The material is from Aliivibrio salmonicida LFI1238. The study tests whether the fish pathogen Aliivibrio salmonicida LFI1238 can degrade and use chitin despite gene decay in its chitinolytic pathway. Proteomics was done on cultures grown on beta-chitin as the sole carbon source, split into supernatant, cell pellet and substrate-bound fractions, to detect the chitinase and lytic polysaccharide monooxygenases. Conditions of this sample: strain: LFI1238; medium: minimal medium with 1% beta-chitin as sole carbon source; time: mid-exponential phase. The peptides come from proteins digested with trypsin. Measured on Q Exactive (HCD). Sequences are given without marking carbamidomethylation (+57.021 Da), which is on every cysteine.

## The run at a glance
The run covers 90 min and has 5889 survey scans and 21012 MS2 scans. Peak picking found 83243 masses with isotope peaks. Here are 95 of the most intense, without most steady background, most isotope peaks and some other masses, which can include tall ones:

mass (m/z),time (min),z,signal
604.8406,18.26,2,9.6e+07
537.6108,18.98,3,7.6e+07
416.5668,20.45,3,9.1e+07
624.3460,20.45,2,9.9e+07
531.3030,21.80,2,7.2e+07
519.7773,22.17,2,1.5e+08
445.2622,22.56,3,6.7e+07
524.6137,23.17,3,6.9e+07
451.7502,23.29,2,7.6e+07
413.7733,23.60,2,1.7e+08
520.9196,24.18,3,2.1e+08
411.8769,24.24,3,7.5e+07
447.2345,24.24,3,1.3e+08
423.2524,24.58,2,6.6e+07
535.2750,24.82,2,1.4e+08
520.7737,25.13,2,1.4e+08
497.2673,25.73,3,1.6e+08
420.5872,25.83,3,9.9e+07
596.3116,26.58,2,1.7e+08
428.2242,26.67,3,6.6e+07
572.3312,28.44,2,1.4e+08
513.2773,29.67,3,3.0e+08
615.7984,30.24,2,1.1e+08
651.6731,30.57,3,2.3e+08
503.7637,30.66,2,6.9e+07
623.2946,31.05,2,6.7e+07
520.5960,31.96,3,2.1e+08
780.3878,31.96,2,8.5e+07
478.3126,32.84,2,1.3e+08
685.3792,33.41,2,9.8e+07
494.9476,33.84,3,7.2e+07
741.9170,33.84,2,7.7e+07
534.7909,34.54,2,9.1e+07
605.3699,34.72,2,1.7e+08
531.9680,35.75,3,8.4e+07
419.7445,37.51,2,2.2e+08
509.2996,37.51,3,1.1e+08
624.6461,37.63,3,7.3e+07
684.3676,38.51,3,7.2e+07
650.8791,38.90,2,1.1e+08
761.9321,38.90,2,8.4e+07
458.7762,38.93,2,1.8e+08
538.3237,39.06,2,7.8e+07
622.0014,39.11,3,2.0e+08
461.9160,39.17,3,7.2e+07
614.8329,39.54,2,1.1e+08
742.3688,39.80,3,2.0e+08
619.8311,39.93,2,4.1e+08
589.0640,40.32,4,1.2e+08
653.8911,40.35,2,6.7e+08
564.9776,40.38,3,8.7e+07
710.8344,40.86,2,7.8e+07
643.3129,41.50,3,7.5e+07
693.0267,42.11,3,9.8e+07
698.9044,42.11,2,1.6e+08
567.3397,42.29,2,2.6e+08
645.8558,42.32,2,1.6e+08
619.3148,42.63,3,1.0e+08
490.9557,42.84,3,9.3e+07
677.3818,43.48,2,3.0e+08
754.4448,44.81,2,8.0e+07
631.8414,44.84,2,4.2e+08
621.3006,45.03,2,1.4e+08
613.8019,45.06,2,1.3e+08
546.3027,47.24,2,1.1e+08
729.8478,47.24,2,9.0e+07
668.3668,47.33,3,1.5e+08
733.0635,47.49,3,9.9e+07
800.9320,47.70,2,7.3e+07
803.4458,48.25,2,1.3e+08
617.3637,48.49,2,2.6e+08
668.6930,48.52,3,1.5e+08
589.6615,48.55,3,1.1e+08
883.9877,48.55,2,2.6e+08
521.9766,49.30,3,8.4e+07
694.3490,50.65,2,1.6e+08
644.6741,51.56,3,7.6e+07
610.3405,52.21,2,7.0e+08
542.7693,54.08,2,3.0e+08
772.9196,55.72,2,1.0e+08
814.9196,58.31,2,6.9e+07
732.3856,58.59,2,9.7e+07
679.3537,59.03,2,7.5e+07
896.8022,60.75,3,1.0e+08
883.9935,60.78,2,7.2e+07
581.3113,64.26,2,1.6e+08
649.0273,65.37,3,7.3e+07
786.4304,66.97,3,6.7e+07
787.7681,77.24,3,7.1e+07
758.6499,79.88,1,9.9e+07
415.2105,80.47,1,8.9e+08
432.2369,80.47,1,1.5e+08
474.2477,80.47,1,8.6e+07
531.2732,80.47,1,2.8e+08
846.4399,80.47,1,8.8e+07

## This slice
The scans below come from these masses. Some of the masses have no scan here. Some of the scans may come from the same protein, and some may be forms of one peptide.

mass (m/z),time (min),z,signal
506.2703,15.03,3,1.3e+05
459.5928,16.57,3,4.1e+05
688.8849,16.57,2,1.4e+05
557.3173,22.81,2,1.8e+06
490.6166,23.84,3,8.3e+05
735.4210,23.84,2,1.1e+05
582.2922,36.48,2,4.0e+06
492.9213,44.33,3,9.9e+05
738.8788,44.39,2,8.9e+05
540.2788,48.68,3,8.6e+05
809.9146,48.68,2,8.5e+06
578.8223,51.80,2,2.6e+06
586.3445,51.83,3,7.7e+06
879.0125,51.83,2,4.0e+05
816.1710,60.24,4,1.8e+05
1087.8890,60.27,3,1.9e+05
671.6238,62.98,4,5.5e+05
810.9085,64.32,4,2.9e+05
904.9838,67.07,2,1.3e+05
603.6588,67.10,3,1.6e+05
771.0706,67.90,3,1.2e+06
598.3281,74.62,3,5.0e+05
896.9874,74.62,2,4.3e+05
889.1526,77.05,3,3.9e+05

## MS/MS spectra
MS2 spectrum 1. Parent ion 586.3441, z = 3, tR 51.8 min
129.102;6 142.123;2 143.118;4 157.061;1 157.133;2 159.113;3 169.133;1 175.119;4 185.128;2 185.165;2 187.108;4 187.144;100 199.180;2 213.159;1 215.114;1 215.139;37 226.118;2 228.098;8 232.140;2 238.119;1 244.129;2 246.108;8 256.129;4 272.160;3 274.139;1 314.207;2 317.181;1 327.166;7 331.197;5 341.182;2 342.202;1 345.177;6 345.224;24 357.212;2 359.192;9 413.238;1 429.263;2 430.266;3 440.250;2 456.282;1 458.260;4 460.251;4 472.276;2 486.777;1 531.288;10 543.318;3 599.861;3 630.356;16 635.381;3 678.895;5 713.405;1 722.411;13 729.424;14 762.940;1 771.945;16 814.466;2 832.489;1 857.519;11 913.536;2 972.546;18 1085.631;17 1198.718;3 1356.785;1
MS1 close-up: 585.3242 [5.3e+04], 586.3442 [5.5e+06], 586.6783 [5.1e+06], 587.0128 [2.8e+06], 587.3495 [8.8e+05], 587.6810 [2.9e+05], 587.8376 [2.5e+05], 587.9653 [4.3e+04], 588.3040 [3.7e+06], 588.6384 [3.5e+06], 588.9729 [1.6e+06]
Annotated peaks: 175.119: y1 | 232.140: y2 | 345.224: y3 | 460.251: y4 | 531.288: y5 | 630.356: y6 | 729.424: y7 | 857.519: y8 | 429.263: y8++ | 972.546: y9 | 486.777: y9++ | 1085.631: y10 | 543.318: y10++ | 1198.718: y11 | 599.861: y11++ | 635.381: y12++ | 1356.785: y13 | 678.895: y13++ | 722.411: y14++ | 771.945: y15++ | 215.139: b2 | 314.207: b3 | 215.114: y2-NH3 | 713.405: y14-H2O++ | 762.940: y15-H2O++ | 187.144: a2 | 157.133: int. AI-CO | 159.113: int. VS-CO | 185.128: int. AI | 185.165: int. LV-CO | 187.108: int. VS | 213.159: int. LV | 228.098: int. SSA-H2O | 244.129: int. DK | 246.108: int. SSA | 256.129: int. VSS-H2O | 272.160: int. SAI | 274.139: int. VSS | 342.202: int. IID | 345.177: int. VSSA | 357.212: int. IDK | 359.192: int. SSAI | 413.238: int. AIID | 456.282: int. IDKV
Candidate sequences:
  TLVSSAIIDKVVADLGR	99%
Source protein: Phosphoglucomutase (pgm, B6EHM4)

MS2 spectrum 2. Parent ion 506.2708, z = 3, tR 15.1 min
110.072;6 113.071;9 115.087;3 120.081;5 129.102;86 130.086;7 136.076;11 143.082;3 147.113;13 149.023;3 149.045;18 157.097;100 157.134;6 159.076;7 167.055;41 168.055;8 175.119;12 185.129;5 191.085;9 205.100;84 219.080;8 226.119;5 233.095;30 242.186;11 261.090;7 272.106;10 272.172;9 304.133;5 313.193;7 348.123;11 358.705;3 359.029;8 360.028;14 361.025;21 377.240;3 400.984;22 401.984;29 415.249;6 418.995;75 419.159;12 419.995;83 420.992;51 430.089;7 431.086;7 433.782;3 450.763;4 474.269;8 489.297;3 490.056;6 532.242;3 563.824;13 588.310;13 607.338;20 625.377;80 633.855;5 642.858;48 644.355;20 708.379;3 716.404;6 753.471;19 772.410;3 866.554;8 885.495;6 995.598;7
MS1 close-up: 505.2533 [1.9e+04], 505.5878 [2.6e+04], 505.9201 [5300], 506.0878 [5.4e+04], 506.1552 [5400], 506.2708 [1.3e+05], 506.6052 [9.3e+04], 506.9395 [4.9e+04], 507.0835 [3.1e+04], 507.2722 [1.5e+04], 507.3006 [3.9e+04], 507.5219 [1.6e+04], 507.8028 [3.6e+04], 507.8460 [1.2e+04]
Annotated peaks: 175.119: y1 | 272.172: y2 | 625.377: y5 | 313.193: y5++ | 753.471: y6 | 377.240: y6++ | 866.554: y7 | 433.782: y7++ | 995.598: y8 | 563.824: y9++ | 607.338: y10++ | 642.858: y11++ | 708.379: y12++ | 233.095: b2 | 304.133: b3 | 489.297: y8-H2O++ | 633.855: y11-H2O++ | 205.100: a2 | 348.123: int. SME | 419.159: int. ASME
Candidate sequences:
  TMASMELKPQKPR	99%
Source protein: Chemotaxis protein (VSAL_I0386, B6ELK9)

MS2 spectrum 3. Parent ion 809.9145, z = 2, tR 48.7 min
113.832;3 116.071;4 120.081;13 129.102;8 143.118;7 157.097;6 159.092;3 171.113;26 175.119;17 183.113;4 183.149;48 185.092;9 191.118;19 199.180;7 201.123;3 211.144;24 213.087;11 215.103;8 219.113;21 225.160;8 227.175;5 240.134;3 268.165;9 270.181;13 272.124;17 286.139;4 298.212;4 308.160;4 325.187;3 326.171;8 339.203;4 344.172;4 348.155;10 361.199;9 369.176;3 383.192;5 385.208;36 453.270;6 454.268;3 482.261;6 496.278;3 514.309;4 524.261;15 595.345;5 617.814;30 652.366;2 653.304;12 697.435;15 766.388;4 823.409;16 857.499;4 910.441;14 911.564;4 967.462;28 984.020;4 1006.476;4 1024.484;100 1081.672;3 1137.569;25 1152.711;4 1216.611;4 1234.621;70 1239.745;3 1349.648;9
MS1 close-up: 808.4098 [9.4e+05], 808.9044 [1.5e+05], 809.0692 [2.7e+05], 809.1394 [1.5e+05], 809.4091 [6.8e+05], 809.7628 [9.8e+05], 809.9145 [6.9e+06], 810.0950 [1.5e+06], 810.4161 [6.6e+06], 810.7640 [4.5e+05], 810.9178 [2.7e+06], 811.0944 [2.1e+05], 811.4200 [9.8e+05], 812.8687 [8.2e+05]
Annotated peaks: 175.119: y1 | 361.199: y2 | 524.261: y3 | 653.304: y4 | 766.388: y5 | 823.409: y6 | 910.441: y7 | 967.462: y8 | 1024.484: y9 | 1137.569: y10 | 1234.621: y11 | 617.814: y11++ | 1349.648: y12 | 171.113: b2 | 270.181: b3 | 385.208: b4 | 482.261: b5 | 595.345: b6 | 652.366: b7 | 344.172: y2-NH3 | 1006.476: y9-H2O | 1216.611: y11-H2O | 143.118: a2 | 454.268: a5 | 129.102: int. GV-CO | 157.097: int. GV | 183.149: int. PL-CO | 185.092: int. DP-CO | 211.144: int. PL | 213.087: int. DP | 215.103: int. VD | 268.165: int. PLG | 272.124: int. GVD | 325.187: int. PLGG | 326.171: int. DPL | 369.176: int. GVDP | 383.192: int. DPLG | 159.092: imm. W
Candidate sequences:
  LGVDPLGGSGIEYWR	99%
Source protein: Phosphoglucomutase (pgm, B6EHM4)
Probable second peptide in the scan: AFELPAGYSDHSAGITIPIAAVAR (3+), giving 219.113: b2 | 348.155: b3 | 697.435: y7 | 911.564: y9 | 1081.672: y11 | 1152.711: y12 | 1239.745: y13

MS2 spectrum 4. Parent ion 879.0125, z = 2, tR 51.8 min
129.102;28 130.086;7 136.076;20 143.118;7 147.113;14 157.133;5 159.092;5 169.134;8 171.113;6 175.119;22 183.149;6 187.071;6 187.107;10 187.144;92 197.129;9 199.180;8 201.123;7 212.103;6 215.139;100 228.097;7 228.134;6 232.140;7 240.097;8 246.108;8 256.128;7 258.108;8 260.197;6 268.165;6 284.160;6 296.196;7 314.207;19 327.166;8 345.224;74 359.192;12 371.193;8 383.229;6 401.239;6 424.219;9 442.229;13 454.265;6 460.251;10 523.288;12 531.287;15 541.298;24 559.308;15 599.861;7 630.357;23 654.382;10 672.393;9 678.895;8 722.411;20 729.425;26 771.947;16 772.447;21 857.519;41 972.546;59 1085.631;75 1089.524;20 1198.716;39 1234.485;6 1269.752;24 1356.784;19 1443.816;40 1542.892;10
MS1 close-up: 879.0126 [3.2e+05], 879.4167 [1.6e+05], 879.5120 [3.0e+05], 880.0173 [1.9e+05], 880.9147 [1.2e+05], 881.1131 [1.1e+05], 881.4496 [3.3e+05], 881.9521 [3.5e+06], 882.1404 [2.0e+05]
The same neutral mass as scan 1, in a different charge state and at about the same time. Recurring here: scan 1's y9, y10, y11, y11++, y13, y13++, y14++ and y15++.
Annotated peaks: 175.119: y1 | 232.140: y2 | 345.224: y3 | 460.251: y4 | 531.287: y5 | 630.357: y6 | 729.425: y7 | 857.519: y8 | 972.546: y9 | 1085.631: y10 | 1198.716: y11 | 599.861: y11++ | 1269.752: y12 | 1356.784: y13 | 678.895: y13++ | 1443.816: y14 | 722.411: y14++ | 1542.892: y15 | 771.947: y15++ | 215.139: b2 | 314.207: b3 | 401.239: b4 | 559.308: b6 | 672.393: b7 | 197.129: b2-H2O | 296.196: b3-H2O | 383.229: b4-H2O | 541.298: b6-H2O | 654.382: b7-H2O | 187.144: a2 | 143.118: int. VA-CO | 171.113: int. VA | 187.071: int. AD | 187.107: int. VS | 228.097: int. SSA-H2O | 246.108: int. SSA | 359.192: int. SSAI | 772.447: y15++ M+1
Candidate sequences:
  TLVSSAIIDKVVADLGR	99%
Source protein: Phosphoglucomutase (pgm, B6EHM4)

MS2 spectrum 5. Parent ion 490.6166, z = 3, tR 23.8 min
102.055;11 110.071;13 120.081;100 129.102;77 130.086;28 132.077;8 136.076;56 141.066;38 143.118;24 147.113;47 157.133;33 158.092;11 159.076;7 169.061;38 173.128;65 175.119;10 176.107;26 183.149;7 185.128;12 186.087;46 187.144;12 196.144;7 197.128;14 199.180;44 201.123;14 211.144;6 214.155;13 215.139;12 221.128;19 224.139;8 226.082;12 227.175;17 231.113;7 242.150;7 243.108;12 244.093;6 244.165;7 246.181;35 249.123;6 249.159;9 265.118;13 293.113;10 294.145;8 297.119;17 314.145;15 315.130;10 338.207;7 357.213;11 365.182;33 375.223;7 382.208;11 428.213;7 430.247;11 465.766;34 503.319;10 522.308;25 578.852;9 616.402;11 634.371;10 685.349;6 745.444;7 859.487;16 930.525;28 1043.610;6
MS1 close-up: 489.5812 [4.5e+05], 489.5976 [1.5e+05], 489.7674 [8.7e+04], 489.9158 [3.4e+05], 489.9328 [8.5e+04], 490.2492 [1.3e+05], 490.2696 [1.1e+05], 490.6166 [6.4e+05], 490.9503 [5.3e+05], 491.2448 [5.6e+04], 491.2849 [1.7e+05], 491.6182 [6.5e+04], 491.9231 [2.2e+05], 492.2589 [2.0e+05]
Annotated peaks: 147.113: y1 | 246.181: y2 | 375.223: y3 | 503.319: y4 | 616.402: y5 | 745.444: y6 | 859.487: y7 | 430.247: y7++ | 930.525: y8 | 465.766: y8++ | 1043.610: y9 | 522.308: y9++ | 578.852: y10++ | 186.087: b2 | 314.145: b3 | 129.102: y1-H2O | 130.086: y1-NH3 | 357.213: y3-H2O | 634.371: y11-NH3++ | 169.061: b2-NH3 | 297.119: b3-NH3 | 158.092: a2 | 315.130: int. ANE | 428.213: int. IANE | 102.055: imm. E
Candidate sequences:
  ANQLIANELKEVK	99%
Source protein: Phosphoglucomutase (pgm, B6EHM4)

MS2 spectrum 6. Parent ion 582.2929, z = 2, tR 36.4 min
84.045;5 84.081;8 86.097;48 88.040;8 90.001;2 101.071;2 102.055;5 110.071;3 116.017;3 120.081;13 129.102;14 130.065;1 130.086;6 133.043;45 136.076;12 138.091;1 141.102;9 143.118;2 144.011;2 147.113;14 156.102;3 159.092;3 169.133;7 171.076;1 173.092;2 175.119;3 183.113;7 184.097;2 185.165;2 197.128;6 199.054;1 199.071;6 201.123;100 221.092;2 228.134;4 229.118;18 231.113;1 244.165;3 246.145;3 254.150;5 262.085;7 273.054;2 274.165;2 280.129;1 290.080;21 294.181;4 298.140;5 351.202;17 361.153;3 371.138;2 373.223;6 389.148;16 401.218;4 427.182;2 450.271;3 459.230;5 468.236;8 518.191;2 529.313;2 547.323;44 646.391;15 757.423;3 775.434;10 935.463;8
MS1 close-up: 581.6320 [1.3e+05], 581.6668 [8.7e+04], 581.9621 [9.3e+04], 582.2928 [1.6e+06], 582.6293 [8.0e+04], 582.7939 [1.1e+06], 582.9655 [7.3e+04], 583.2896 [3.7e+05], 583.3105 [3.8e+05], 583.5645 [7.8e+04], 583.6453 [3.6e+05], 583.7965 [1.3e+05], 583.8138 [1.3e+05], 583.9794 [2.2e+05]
Annotated peaks: 147.113: y1 | 294.181: y2 | 351.202: y3 | 450.271: y4 | 547.323: y5 | 274.165: y5++ | 646.391: y6 | 775.434: y7 | 935.463: y8 | 468.236: y8++ | 229.118: b2 | 389.148: b3 | 518.191: b4 | 129.102: y1-H2O | 130.086: y1-NH3 | 757.423: y7-H2O | 459.230: y8-H2O++ | 371.138: b3-H2O | 88.040: a1 | 201.123: a2 | 361.153: a3 | 169.133: int. VP-CO | 197.128: int. VP | 254.150: int. PVG | 262.085: int. CE-CO | 290.080: int. CE | 401.218: int. PVGF | 84.045: imm. E-H2O | 84.081: imm. K-NH3 | 86.097: imm. L/I | 102.055: imm. E | 120.081: imm. F | 133.043: imm. C(cam)
Candidate sequences:
  DLCEVPVGFK	99%
Source protein: Phosphoglucomutase (pgm, B6EHM4)

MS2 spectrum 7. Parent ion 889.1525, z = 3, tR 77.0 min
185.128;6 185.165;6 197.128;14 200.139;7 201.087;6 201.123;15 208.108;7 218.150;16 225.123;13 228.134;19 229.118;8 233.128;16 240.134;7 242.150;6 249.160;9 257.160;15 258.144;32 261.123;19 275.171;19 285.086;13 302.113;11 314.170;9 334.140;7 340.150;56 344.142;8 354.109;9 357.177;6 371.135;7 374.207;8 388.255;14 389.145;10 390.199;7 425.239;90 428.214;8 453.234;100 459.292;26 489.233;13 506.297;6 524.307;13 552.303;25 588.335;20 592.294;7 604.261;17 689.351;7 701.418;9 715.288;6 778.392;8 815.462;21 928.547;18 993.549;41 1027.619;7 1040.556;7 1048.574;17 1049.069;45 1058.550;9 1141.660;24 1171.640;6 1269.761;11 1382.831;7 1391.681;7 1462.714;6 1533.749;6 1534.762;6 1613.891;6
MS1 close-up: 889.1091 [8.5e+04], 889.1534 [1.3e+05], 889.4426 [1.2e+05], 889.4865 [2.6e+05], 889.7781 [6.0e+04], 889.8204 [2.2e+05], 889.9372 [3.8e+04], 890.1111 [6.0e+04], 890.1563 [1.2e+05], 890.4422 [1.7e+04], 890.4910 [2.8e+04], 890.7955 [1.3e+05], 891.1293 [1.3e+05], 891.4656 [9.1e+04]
Annotated peaks: 275.171: y2 | 388.255: y3 | 459.292: y4 | 588.335: y5 | 701.418: y6 | 815.462: y7 | 928.547: y8 | 1027.619: y9 | 1141.660: y10 | 1269.761: y11 | 1382.831: y12 | 993.549: y17++ | 225.123: b2 | 340.150: b3 | 453.234: b4 | 552.303: b5 | 257.160: y2-H2O | 258.144: y2-NH3 | 1048.574: y18-H2O++ | 1049.069: y18-NH3++ | 197.128: a2 | 425.239: a4 | 524.307: a5 | 185.128: int. AI | 200.139: int. VQ-CO | 201.087: int. EA | 201.123: int. ID-CO | 228.134: int. VQ | 229.118: int. ID | 233.128: int. PY-CO | 242.150: int. IQ | 261.123: int. PY | 314.170: int. IEA | 344.142: int. IDD | 357.177: int. NIE | 374.207: int. PYI | 428.214: int. NIEA | 489.233: int. PYID | 604.261: int. PYIDD
Candidate sequences:
  (pyro)-QIDLVQPYIDDLKNVINIEAIQK	99%
Source protein: Phosphoglucomutase (pgm, B6EHM4)

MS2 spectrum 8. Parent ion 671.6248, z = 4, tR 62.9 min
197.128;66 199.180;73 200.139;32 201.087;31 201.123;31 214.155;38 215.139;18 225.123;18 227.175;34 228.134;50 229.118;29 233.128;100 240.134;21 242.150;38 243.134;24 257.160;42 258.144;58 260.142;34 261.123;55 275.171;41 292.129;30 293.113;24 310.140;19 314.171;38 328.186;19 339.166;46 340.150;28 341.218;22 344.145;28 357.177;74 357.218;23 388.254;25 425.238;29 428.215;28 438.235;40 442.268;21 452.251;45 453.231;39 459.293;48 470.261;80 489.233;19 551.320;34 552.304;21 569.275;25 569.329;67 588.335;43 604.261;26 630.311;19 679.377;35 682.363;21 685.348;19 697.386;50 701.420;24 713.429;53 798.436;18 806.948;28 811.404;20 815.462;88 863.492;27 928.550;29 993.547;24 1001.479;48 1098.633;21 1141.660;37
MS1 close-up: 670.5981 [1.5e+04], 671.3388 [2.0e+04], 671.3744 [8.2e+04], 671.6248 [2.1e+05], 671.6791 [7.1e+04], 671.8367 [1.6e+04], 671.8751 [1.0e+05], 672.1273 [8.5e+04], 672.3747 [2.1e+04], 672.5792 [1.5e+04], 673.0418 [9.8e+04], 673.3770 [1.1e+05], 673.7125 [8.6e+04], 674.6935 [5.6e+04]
Annotated peaks: 275.171: y2 | 388.254: y3 | 459.293: y4 | 588.335: y5 | 701.420: y6 | 815.462: y7 | 928.550: y8 | 1141.660: y10 | 806.948: y14++ | 863.492: y15++ | 993.547: y17++ | 242.150: b2 | 357.177: b3 | 470.261: b4 | 569.329: b5 | 697.386: b6 | 257.160: y2-H2O | 258.144: y2-NH3 | 442.268: y4-NH3 | 798.436: y7-NH3 | 225.123: b2-NH3 | 339.166: b3-H2O | 340.150: b3-NH3 | 452.251: b4-H2O | 453.231: b4-NH3 | 551.320: b5-H2O | 552.304: b5-NH3 | 679.377: b6-H2O | 214.155: a2 | 200.139: int. VQ-CO | 201.087: int. EA | 201.123: int. ID-CO | 215.139: int. IE-CO | 228.134: int. VQ | 229.118: int. ID | 233.128: int. PY-CO | 243.134: int. IE | 261.123: int. PY | 314.171: int. IEA | 328.186: int. DLV | 341.218: int. LVQ | 344.145: int. IDD | 428.215: int. NIEA | 489.233: int. PYID | 604.261: int. PYIDD
Candidate sequences:
  QIDLVQPYIDDLKNVINIEAIQK with an M+1 precursor	99%
Source protein: Phosphoglucomutase (pgm, B6EHM4)

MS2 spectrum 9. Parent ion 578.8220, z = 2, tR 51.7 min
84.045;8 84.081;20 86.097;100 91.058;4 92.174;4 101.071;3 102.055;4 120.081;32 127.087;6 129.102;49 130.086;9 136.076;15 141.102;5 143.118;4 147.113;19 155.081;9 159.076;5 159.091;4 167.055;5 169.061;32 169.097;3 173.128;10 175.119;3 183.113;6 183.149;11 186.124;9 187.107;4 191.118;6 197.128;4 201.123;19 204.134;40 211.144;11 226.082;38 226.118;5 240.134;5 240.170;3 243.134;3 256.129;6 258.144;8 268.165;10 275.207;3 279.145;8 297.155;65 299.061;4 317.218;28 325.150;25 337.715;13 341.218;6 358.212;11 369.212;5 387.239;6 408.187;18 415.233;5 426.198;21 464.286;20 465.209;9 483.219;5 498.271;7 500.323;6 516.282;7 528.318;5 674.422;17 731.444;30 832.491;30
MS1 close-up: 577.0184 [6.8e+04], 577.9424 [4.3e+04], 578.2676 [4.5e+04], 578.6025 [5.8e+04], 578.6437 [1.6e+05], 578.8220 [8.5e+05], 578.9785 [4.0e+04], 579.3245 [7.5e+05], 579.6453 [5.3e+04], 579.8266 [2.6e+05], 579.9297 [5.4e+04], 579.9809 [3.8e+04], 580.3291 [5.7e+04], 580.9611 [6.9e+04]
Annotated peaks: 147.113: y1 | 204.134: y2 | 317.218: y3 | 464.286: y4 | 674.422: y6 | 337.715: y6++ | 731.444: y7 | 832.491: y8 | 169.061: b2 | 226.082: b3 | 325.150: b4 | 426.198: b5 | 483.219: b6 | 129.102: y1-H2O | 130.086: y1-NH3 | 186.124: y2-H2O | 187.107: y2-NH3 | 408.187: b5-H2O | 465.209: b6-H2O | 297.155: a4 | 127.087: int. GP-CO | 155.081: int. GP | 159.076: int. TG | 173.128: int. VT-CO | 183.113: int. VT-H2O | 183.149: int. PL-CO | 201.123: int. VT | 211.144: int. PL | 240.134: int. GVT-H2O | 256.129: int. TGP | 258.144: int. GVT | 268.165: int. GPL | 358.212: int. PLF | 369.212: int. TGPL | 415.233: int. GPLF | 528.318: int. PLFLG | 84.081: imm. K-NH3 | 86.097: imm. L/I | 120.081: imm. F
Candidate sequences:
  AN(-nh3)GVTGPLFLGK	75%
Source protein: Phosphoglucomutase (pgm, B6EHM4), if the peptide is right

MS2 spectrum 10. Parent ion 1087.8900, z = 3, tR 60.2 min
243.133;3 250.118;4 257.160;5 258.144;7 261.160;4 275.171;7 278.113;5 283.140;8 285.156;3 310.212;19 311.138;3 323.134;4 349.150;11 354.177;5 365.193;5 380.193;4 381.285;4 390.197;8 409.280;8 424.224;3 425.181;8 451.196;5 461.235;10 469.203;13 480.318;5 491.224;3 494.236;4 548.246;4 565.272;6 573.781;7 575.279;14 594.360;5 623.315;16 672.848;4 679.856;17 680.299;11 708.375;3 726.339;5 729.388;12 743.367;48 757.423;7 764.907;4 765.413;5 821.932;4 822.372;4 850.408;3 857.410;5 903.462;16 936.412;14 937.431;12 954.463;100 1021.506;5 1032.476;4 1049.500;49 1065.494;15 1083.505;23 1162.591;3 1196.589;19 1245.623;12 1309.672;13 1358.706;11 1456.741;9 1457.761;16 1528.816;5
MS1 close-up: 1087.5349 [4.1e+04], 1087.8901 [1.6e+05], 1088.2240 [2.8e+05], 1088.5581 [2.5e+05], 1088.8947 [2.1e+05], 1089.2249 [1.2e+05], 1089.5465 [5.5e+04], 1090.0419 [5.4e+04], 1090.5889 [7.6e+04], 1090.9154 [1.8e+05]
Annotated peaks: 275.171: y2 | 390.197: y3 | 461.235: y4 | 575.279: y5 | 743.367: y7 | 857.410: y8 | 954.463: y9 | 1083.505: y10 | 1196.589: y11 | 1309.672: y12 | 1456.741: y13 | 822.372: b7 | 936.412: b8 | 1049.500: b9 | 573.781: b10++ | 1245.623: b11 | 623.315: b11++ | 1358.706: b12 | 679.856: b12++ | 1457.761: b13 | 729.388: b13++ | 1528.816: b14 | 764.907: b14++ | 821.932: b15++ | 903.462: b16++ | 257.160: y2-H2O | 258.144: y2-NH3 | 726.339: y7-NH3 | 937.431: y9-NH3 | 1065.494: y10-H2O | 311.138: b3-NH3 | 1032.476: b9-NH3 | 565.272: b10-NH3++ | 1021.506: a9 | 243.133: int. LE | 250.118: int. NY-CO | 261.160: int. FL | 278.113: int. NY | 283.140: int. NPA | 285.156: int. VAN | 310.212: int. IPV | 349.150: int. ANY | 354.177: int. PANA | 365.193: int. LHN | 380.193: int. PNPA | 409.280: int. PVLV | 424.224: int. YFL | 425.181: int. NYF | 469.203: int. PANAD | 480.318: int. PVLVA | 494.236: int. PNPAN | 594.360: int. PVLVAN | 765.413: b14++ M+1
Candidate sequences:
  AQQEDLHNIPVLVANYFLLEPNPANADQK	99%
Source protein: Phosphoglucomutase (pgm, B6EHM4)

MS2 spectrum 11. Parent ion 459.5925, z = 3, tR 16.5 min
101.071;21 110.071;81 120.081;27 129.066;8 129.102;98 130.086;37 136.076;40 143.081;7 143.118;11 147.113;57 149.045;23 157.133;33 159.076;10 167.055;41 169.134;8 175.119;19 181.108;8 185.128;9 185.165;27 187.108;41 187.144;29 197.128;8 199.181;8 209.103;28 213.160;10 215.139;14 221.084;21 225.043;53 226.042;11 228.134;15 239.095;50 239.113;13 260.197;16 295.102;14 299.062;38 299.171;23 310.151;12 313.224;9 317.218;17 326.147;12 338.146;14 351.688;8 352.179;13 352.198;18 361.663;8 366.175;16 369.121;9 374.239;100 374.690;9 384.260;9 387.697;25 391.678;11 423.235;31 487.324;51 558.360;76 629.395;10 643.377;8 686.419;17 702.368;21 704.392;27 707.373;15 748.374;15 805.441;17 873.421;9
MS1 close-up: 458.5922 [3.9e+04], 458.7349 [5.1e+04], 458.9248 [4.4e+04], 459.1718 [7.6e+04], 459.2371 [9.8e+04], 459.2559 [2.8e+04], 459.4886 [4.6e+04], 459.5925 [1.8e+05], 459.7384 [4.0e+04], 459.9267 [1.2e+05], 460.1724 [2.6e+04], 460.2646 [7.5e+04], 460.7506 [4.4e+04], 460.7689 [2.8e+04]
Annotated peaks: 147.113: y1 | 260.197: y2 | 317.218: y3 | 374.239: y4 | 487.324: y5 | 558.360: y6 | 629.395: y7 | 686.419: y8 | 215.139: b2 | 352.198: b3 | 423.235: b4 | 748.374: b8 | 374.690: b8++ | 129.102: y1-H2O | 130.086: y1-NH3 | 197.128: b2-H2O | 366.175: b8-NH3++ | 873.421: b10-NH3 | 187.144: a2 | 228.134: int. IGG | 299.171: int. AIGG | 310.151: int. THA | 326.147: int. PGNG | 110.071: imm. H
Candidate sequences:
  LTHAPGNGAAIGGLK	99%
Source protein: Phosphoglucomutase (pgm, B6EHM4)

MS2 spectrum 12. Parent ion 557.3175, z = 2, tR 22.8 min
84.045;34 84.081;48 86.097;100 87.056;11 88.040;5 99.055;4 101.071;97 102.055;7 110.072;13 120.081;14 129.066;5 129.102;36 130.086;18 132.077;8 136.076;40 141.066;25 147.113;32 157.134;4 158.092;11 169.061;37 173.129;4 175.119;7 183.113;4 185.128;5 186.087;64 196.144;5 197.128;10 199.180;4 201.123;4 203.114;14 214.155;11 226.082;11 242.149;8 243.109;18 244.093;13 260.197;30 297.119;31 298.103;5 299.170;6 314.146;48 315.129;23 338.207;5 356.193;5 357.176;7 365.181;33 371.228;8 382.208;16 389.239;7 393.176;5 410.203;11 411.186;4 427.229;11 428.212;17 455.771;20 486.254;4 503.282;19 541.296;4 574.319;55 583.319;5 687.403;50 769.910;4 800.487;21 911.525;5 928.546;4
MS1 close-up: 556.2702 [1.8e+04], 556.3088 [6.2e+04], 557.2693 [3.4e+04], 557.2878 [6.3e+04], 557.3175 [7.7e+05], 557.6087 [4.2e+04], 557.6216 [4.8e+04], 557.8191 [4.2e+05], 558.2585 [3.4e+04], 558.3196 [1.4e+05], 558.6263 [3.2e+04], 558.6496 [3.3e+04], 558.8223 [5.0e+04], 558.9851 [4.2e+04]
Relative to scan 5, the neutral mass is about 356.21 Da lighter. The peaks in common include that scan's b2, b3 and y1. Moved by the same mass: scan 5's y5 to 260.197 (y2 here), y6 to 389.239 (y3 here), y7 to 503.282 (y4 here), y8 to 574.319 (y5 here), y9 to 687.403 (y6 here).
Annotated peaks: 147.113: y1 | 260.197: y2 | 389.239: y3 | 503.282: y4 | 574.319: y5 | 687.403: y6 | 800.487: y7 | 928.546: y8 | 186.087: b2 | 314.146: b3 | 427.229: b4 | 129.102: y1-H2O | 130.086: y1-NH3 | 371.228: y3-H2O | 486.254: y4-NH3 | 911.525: y8-NH3 | 455.771: y8-H2O++ | 169.061: b2-NH3 | 297.119: b3-NH3 | 410.203: b4-NH3 | 158.092: a2 | 157.134: int. IA-CO | 185.128: int. IA | 214.155: int. QL-CO | 226.082: int. NE-H2O | 242.149: int. QL | 243.109: int. NQ | 244.093: int. NE | 299.170: int. IAN | 315.129: int. ANE | 356.193: int. NQL | 357.176: int. NEL | 428.212: int. IANE | 84.045: imm. E-H2O | 84.081: imm. K-NH3 | 86.097: imm. L/I | 87.056: imm. N | 101.071: imm. Q | 102.055: imm. E
Candidate sequences:
  ANQLIANELK	99%
Source protein: Phosphoglucomutase (pgm, B6EHM4)

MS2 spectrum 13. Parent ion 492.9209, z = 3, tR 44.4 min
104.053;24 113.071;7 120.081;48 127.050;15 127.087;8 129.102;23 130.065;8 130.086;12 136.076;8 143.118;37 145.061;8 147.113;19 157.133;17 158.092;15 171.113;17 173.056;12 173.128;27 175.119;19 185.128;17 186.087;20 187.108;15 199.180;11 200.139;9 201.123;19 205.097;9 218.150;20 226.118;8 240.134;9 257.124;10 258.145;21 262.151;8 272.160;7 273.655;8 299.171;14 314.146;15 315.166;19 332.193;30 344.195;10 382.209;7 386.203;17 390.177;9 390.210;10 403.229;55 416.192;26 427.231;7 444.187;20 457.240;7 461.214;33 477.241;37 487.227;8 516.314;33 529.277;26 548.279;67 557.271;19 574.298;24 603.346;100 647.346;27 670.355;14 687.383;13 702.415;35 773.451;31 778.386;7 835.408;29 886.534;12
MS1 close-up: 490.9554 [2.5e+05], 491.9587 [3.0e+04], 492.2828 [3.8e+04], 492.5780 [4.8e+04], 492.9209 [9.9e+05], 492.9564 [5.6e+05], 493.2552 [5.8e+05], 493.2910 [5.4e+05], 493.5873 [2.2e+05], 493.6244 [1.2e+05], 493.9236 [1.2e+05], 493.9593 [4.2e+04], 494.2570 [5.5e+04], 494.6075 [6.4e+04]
Annotated peaks: 175.119: y1 | 262.151: y2 | 390.210: y3 | 477.241: y4 | 548.279: y5 | 647.346: y6 | 778.386: y7 | 835.408: y8 | 173.056: b2 | 158.092: y1-NH3 | 145.061: a2 | 240.134: int. SGL-H2O | 258.145: int. SGL | 386.203: int. VASQ | 104.053: imm. M
Candidate sequences:
  GDVSGLIGMVASQSR	99%
Source protein: Chemotaxis protein (VSAL_I0386, B6ELK9)

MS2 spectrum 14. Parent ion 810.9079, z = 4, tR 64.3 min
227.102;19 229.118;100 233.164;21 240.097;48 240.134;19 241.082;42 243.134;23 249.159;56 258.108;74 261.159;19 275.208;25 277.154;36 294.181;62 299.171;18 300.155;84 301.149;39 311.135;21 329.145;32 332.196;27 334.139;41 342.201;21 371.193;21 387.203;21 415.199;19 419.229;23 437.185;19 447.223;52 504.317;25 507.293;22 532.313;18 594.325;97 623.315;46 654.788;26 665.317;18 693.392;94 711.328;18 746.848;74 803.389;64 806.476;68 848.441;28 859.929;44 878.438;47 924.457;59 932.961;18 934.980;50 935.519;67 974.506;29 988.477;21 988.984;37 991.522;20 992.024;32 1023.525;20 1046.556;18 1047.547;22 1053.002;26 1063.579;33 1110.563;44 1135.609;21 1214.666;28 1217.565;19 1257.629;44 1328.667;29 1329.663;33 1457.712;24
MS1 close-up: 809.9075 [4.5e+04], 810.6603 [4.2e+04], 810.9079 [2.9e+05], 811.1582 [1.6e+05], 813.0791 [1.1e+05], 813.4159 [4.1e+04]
Annotated peaks: 294.181: y2 | 507.293: y4 | 594.325: y5 | 693.392: y6 | 806.476: y7 | 935.519: y8 | 1063.579: y9 | 277.154: b2 | 437.185: b3 | 654.788: b11++ | 711.328: b12++ | 746.848: b13++ | 803.389: b14++ | 859.929: b15++ | 924.457: b16++ | 988.477: b17++ | 1053.002: b18++ | 1046.556: y9-NH3 | 249.159: a2 | 301.149: int. VSN | 311.135: int. QEA-H2O | 329.145: int. QEA | 342.201: int. EIV | 371.193: int. IEQ | 988.984: b17++ M+1
Candidate sequences:
  IYCESFKGADHLALIEQEAQEIVSNVFK with an M+2 precursor	95%
Source protein: Phosphoglucomutase (pgm, B6EHM4)

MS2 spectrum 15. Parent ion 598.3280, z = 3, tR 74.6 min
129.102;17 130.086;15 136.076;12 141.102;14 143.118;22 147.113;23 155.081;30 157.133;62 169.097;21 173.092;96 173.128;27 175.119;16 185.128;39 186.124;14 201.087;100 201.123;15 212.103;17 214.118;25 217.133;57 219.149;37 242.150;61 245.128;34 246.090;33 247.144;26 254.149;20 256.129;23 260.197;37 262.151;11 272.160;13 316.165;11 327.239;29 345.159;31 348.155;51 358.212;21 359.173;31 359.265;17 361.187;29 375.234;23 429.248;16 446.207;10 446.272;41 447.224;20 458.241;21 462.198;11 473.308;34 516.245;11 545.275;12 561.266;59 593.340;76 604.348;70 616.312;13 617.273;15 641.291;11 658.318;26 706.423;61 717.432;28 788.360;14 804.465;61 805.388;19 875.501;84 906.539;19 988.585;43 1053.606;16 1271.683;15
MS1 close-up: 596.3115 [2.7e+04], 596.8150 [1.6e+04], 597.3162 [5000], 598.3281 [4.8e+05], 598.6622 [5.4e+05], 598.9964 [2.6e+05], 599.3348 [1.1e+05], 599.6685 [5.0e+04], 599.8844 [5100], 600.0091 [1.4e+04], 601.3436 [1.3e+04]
Annotated peaks: 147.113: y1 | 260.197: y2 | 359.265: y3 | 473.308: y4 | 604.348: y5 | 717.432: y6 | 804.465: y7 | 875.501: y8 | 988.585: y9 | 201.087: b2 | 348.155: b3 | 447.224: b4 | 561.266: b5 | 658.318: b6 | 805.388: b7 | 129.102: y1-H2O | 130.086: y1-NH3 | 429.248: y8-H2O++ | 641.291: b6-NH3 | 788.360: b7-NH3 | 173.092: a2 | 173.128: int. SL-CO | 186.124: int. VN-CO | 201.123: int. SL | 212.103: int. NP | 214.118: int. VN | 217.133: int. PF-CO | 219.149: int. FV-CO | 245.128: int. PF | 246.090: int. MN | 247.144: int. FV | 254.149: int. LAS-H2O | 272.160: int. LAS | 345.159: int. MNV | 358.212: int. PFL | 359.173: int. NPF | 361.187: int. FVN | 446.207: int. SLMN | 458.241: int. FVNP
Candidate sequences:
  AEFVNPFLASLMNVLK	99%
Source protein: Chemotaxis protein (VSAL_I0386, B6ELK9)
Probable second peptide in the scan: AIGIPASMFTVIFALSR (3+), giving 175.119: y1 | 185.128: b2 | 242.150: b3 | 262.151: y2 | 375.234: y3 | 446.272: y4 | 593.340: y5 | 706.423: y6 | 906.539: y8 | 1053.606: y9 | 1271.683: y11

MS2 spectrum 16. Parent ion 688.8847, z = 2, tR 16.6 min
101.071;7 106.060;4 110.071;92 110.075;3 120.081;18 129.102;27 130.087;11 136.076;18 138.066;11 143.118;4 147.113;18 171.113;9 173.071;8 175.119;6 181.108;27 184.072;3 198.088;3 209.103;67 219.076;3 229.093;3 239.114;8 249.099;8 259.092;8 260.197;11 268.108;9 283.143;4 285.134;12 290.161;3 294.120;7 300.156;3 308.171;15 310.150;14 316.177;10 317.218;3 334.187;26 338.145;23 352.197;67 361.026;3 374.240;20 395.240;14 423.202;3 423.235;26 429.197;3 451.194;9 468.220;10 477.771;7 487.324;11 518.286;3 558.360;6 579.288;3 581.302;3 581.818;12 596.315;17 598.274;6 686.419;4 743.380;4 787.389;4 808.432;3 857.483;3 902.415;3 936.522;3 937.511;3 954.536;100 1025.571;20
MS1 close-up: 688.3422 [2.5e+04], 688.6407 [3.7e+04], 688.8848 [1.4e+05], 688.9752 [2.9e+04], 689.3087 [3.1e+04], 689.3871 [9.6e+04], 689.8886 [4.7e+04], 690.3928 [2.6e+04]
The same neutral mass as scan 11, at another charge and at about the same time. The peaks in common include scan 11's b4, y1, y2, y3, y4, y5, y6 and y8.
Annotated peaks: 147.113: y1 | 260.197: y2 | 317.218: y3 | 374.240: y4 | 487.324: y5 | 558.360: y6 | 686.419: y8 | 857.483: y10 | 954.536: y11 | 477.771: y11++ | 1025.571: y12 | 581.818: y13++ | 352.197: b3 | 423.235: b4 | 129.102: y1-H2O | 130.087: y1-NH3 | 937.511: y11-NH3 | 334.187: b3-H2O | 395.240: a4 | 143.118: int. IG-CO | 171.113: int. IG | 181.108: int. HA-CO | 209.103: int. HA | 229.093: int. GNG | 239.114: int. TH | 310.150: int. THA | 468.220: int. PGNGAA | 110.071: imm. H
Candidate sequences:
  LTHAPGNGAAIGGLK	99%
Source protein: Phosphoglucomutase (pgm, B6EHM4)

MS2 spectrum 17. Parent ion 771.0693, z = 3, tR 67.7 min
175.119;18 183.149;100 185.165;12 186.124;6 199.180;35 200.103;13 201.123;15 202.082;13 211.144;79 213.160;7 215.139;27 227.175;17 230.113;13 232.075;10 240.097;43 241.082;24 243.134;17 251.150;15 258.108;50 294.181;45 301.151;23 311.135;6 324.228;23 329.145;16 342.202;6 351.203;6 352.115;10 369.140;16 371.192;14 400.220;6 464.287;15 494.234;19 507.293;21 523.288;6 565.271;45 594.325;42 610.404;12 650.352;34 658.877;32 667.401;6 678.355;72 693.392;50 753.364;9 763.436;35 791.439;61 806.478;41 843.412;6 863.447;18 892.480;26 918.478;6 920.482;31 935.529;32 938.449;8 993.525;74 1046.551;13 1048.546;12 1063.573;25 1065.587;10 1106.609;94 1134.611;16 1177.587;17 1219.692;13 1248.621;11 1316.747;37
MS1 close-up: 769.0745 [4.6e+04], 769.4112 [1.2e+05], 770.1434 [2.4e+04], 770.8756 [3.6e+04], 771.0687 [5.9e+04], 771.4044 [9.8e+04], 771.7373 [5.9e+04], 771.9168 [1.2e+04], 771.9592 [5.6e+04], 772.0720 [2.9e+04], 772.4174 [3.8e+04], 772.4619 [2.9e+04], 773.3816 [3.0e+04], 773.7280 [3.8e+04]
Annotated peaks: 294.181: y2 | 507.293: y4 | 594.325: y5 | 693.392: y6 | 806.478: y7 | 1063.573: y9 | 1134.611: y10 | 494.234: b5 | 565.271: b6 | 678.355: b7 | 791.439: b8 | 920.482: b9 | 1048.546: b10 | 1177.587: b11 | 1248.621: b12 | 753.364: b14++ | 1046.551: y9-NH3 | 523.288: y9-H2O++ | 301.151: int. VSN | 311.135: int. QEA-H2O | 329.145: int. QEA | 342.202: int. EIV | 371.192: int. IEQ | 400.220: int. VSNV
Candidate sequences:
  GADHLALIEQEAQEIVSNVFK	99%
Source protein: Phosphoglucomutase (pgm, B6EHM4)
Probable second peptide in the scan: LLPIITELGELGFK (2+), giving 227.175: b2 | 324.228: b3 | 351.203: y3 | 464.287: y4 | 650.352: y6 | 763.436: y7 | 892.480: y8 | 993.525: y9 | 1106.609: y10 | 1219.692: y11 | 1316.747: y12

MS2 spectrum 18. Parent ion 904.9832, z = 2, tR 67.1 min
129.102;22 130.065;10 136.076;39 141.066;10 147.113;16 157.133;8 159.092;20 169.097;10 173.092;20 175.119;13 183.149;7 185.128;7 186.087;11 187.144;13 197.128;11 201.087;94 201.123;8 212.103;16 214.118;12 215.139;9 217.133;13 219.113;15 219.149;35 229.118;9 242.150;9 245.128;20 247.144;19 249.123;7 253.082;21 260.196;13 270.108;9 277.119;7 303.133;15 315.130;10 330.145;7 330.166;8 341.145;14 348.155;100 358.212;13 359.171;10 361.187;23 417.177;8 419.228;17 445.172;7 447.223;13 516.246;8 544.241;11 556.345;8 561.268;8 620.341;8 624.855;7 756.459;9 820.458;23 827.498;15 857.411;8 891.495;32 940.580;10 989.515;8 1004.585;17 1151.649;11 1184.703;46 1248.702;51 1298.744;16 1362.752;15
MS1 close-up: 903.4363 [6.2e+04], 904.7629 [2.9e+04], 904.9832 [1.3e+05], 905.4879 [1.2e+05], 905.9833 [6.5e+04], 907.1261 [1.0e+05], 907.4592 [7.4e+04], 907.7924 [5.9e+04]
Against scan 15, the neutral mass is about 15.99 Da heavier. Shared peaks include that scan's b2, b3, b4, b5, y1 and y2. Moved by the same mass: scan 15's y5 to 620.341, y7 to 820.458, y8 to 891.495, y9 to 1004.585.
Annotated peaks: 147.113: y1 | 260.196: y2 | 620.341: y5 | 820.458: y7 | 891.495: y8 | 1004.585: y9 | 1151.649: y10 | 1248.702: y11 | 624.855: y11++ | 1362.752: y12 | 201.087: b2 | 348.155: b3 | 447.223: b4 | 561.268: b5 | 989.515: b9 | 129.102: y1-H2O | 556.345: y5-CH4SO | 756.459: y7-CH4SO | 827.498: y8-CH4SO | 940.580: y9-CH4SO | 1184.703: y11-CH4SO | 1298.744: y12-CH4SO | 330.145: b3-H2O | 544.241: b5-NH3 | 173.092: a2 | 419.228: a4 | 157.133: int. LA-CO | 185.128: int. LA | 201.123: int. SL | 212.103: int. NP | 214.118: int. VN | 217.133: int. PF-CO | 219.149: int. FV-CO | 245.128: int. PF | 247.144: int. FV | 249.123: int. EF-CO | 277.119: int. EF | 358.212: int. PFL | 359.171: int. NPF | 361.187: int. FVN
Candidate sequences:
  AEFVNPFLASLM(ox)NVLK	99%
Source protein: Chemotaxis protein (VSAL_I0386, B6ELK9)

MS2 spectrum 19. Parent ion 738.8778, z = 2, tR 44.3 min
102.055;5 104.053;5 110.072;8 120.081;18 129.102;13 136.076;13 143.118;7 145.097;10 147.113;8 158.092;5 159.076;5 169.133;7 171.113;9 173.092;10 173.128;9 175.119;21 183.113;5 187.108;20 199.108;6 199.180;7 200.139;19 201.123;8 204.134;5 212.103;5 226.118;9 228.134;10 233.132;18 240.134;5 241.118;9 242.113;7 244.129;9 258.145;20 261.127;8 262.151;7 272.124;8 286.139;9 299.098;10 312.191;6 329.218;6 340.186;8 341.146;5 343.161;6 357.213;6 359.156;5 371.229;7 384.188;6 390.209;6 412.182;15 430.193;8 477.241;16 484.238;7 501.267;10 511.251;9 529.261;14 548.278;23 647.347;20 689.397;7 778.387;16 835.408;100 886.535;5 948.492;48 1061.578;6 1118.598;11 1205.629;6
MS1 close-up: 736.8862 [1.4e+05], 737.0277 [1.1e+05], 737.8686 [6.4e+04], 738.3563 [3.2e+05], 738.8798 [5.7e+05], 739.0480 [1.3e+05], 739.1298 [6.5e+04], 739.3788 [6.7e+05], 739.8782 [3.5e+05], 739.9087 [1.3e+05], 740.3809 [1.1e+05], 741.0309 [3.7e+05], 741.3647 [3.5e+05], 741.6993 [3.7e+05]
Same neutral mass as scan 13, at another charge and at about the same time. Recurring here: that scan's y1, y2, y3, y4, y5, y6, y7 and y8.
Annotated peaks: 175.119: y1 | 262.151: y2 | 390.209: y3 | 477.241: y4 | 548.278: y5 | 647.347: y6 | 778.387: y7 | 835.408: y8 | 948.492: y9 | 1061.578: y10 | 1118.598: y11 | 1205.629: y12 | 272.124: b3 | 359.156: b4 | 529.261: b6 | 158.092: y1-NH3 | 341.146: b4-H2O | 511.251: b6-H2O | 244.129: a3 | 501.267: a6 | 143.118: int. GL-CO | 159.076: int. AS | 171.113: int. GL | 187.108: int. VS | 240.134: int. SGL-H2O | 258.145: int. SGL | 357.213: int. VSGL | 371.229: int. SGLI | 104.053: imm. M
Candidate sequences:
  GDVSGLIGMVASQSR	99%
Source protein: Chemotaxis protein (VSAL_I0386, B6ELK9)

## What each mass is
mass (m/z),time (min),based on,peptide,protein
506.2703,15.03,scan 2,TMASMELKPQKPR,Chemotaxis protein (B6ELK9)
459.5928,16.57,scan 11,LTHAPGNGAAIGGLK,pgm
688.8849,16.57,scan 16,LTHAPGNGAAIGGLK,pgm
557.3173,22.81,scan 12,ANQLIANELK,pgm
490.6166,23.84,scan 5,ANQLIANELKEVK,pgm
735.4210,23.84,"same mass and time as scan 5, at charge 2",ANQLIANELKEVK,pgm
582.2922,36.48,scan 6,DLCEVPVGFK,pgm
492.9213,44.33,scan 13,GDVSGLIGMVASQSR,Chemotaxis protein (B6ELK9)
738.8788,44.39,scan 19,GDVSGLIGMVASQSR,Chemotaxis protein (B6ELK9)
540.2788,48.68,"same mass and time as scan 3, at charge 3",LGVDPLGGSGIEYWR,pgm
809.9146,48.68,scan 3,LGVDPLGGSGIEYWR,pgm
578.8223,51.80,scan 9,AN(-nh3)GVTGPLFLGK (uncertain),"pgm, if the peptide is right"
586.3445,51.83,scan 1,TLVSSAIIDKVVADLGR,pgm
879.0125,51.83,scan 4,TLVSSAIIDKVVADLGR,pgm
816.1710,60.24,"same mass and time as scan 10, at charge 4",AQQEDLHNIPVLVANYFLLEPNPANADQK,pgm
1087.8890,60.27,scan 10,AQQEDLHNIPVLVANYFLLEPNPANADQK,pgm
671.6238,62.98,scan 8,QIDLVQPYIDDLKNVINIEAIQK with an M+1 precursor,pgm
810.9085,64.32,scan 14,IYCESFKGADHLALIEQEAQEIVSNVFK with an M+2 precursor,pgm
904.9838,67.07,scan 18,AEFVNPFLASLM(ox)NVLK,Chemotaxis protein (B6ELK9)
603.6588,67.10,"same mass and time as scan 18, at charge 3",AEFVNPFLASLM(ox)NVLK,Chemotaxis protein (B6ELK9)
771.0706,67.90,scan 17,GADHLALIEQEAQEIVSNVFK,pgm
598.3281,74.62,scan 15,AEFVNPFLASLMNVLK,Chemotaxis protein (B6ELK9)
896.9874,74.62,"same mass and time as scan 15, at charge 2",AEFVNPFLASLMNVLK,Chemotaxis protein (B6ELK9)
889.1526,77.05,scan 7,(pyro)-QIDLVQPYIDDLKNVINIEAIQK,pgm

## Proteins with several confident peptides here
- Scans 1, 3, 4, 5, 6, 7, 8, 10, 11, 12, 14, 16 and 17: 10 peptides of Phosphoglucomutase (pgm, B6EHM4). These scans cover residues 11-39, 177-189, 204-226, 231-245, 348-374, 482-496 and 517-544 of its 548 residues. Scan 9 may belong here too.
- Scans 2, 13, 15, 18 and 19: 3 peptides of Chemotaxis protein (VSAL_I0386, B6ELK9). These scans cover residues 3-31 and 40-54 of its 164 residues.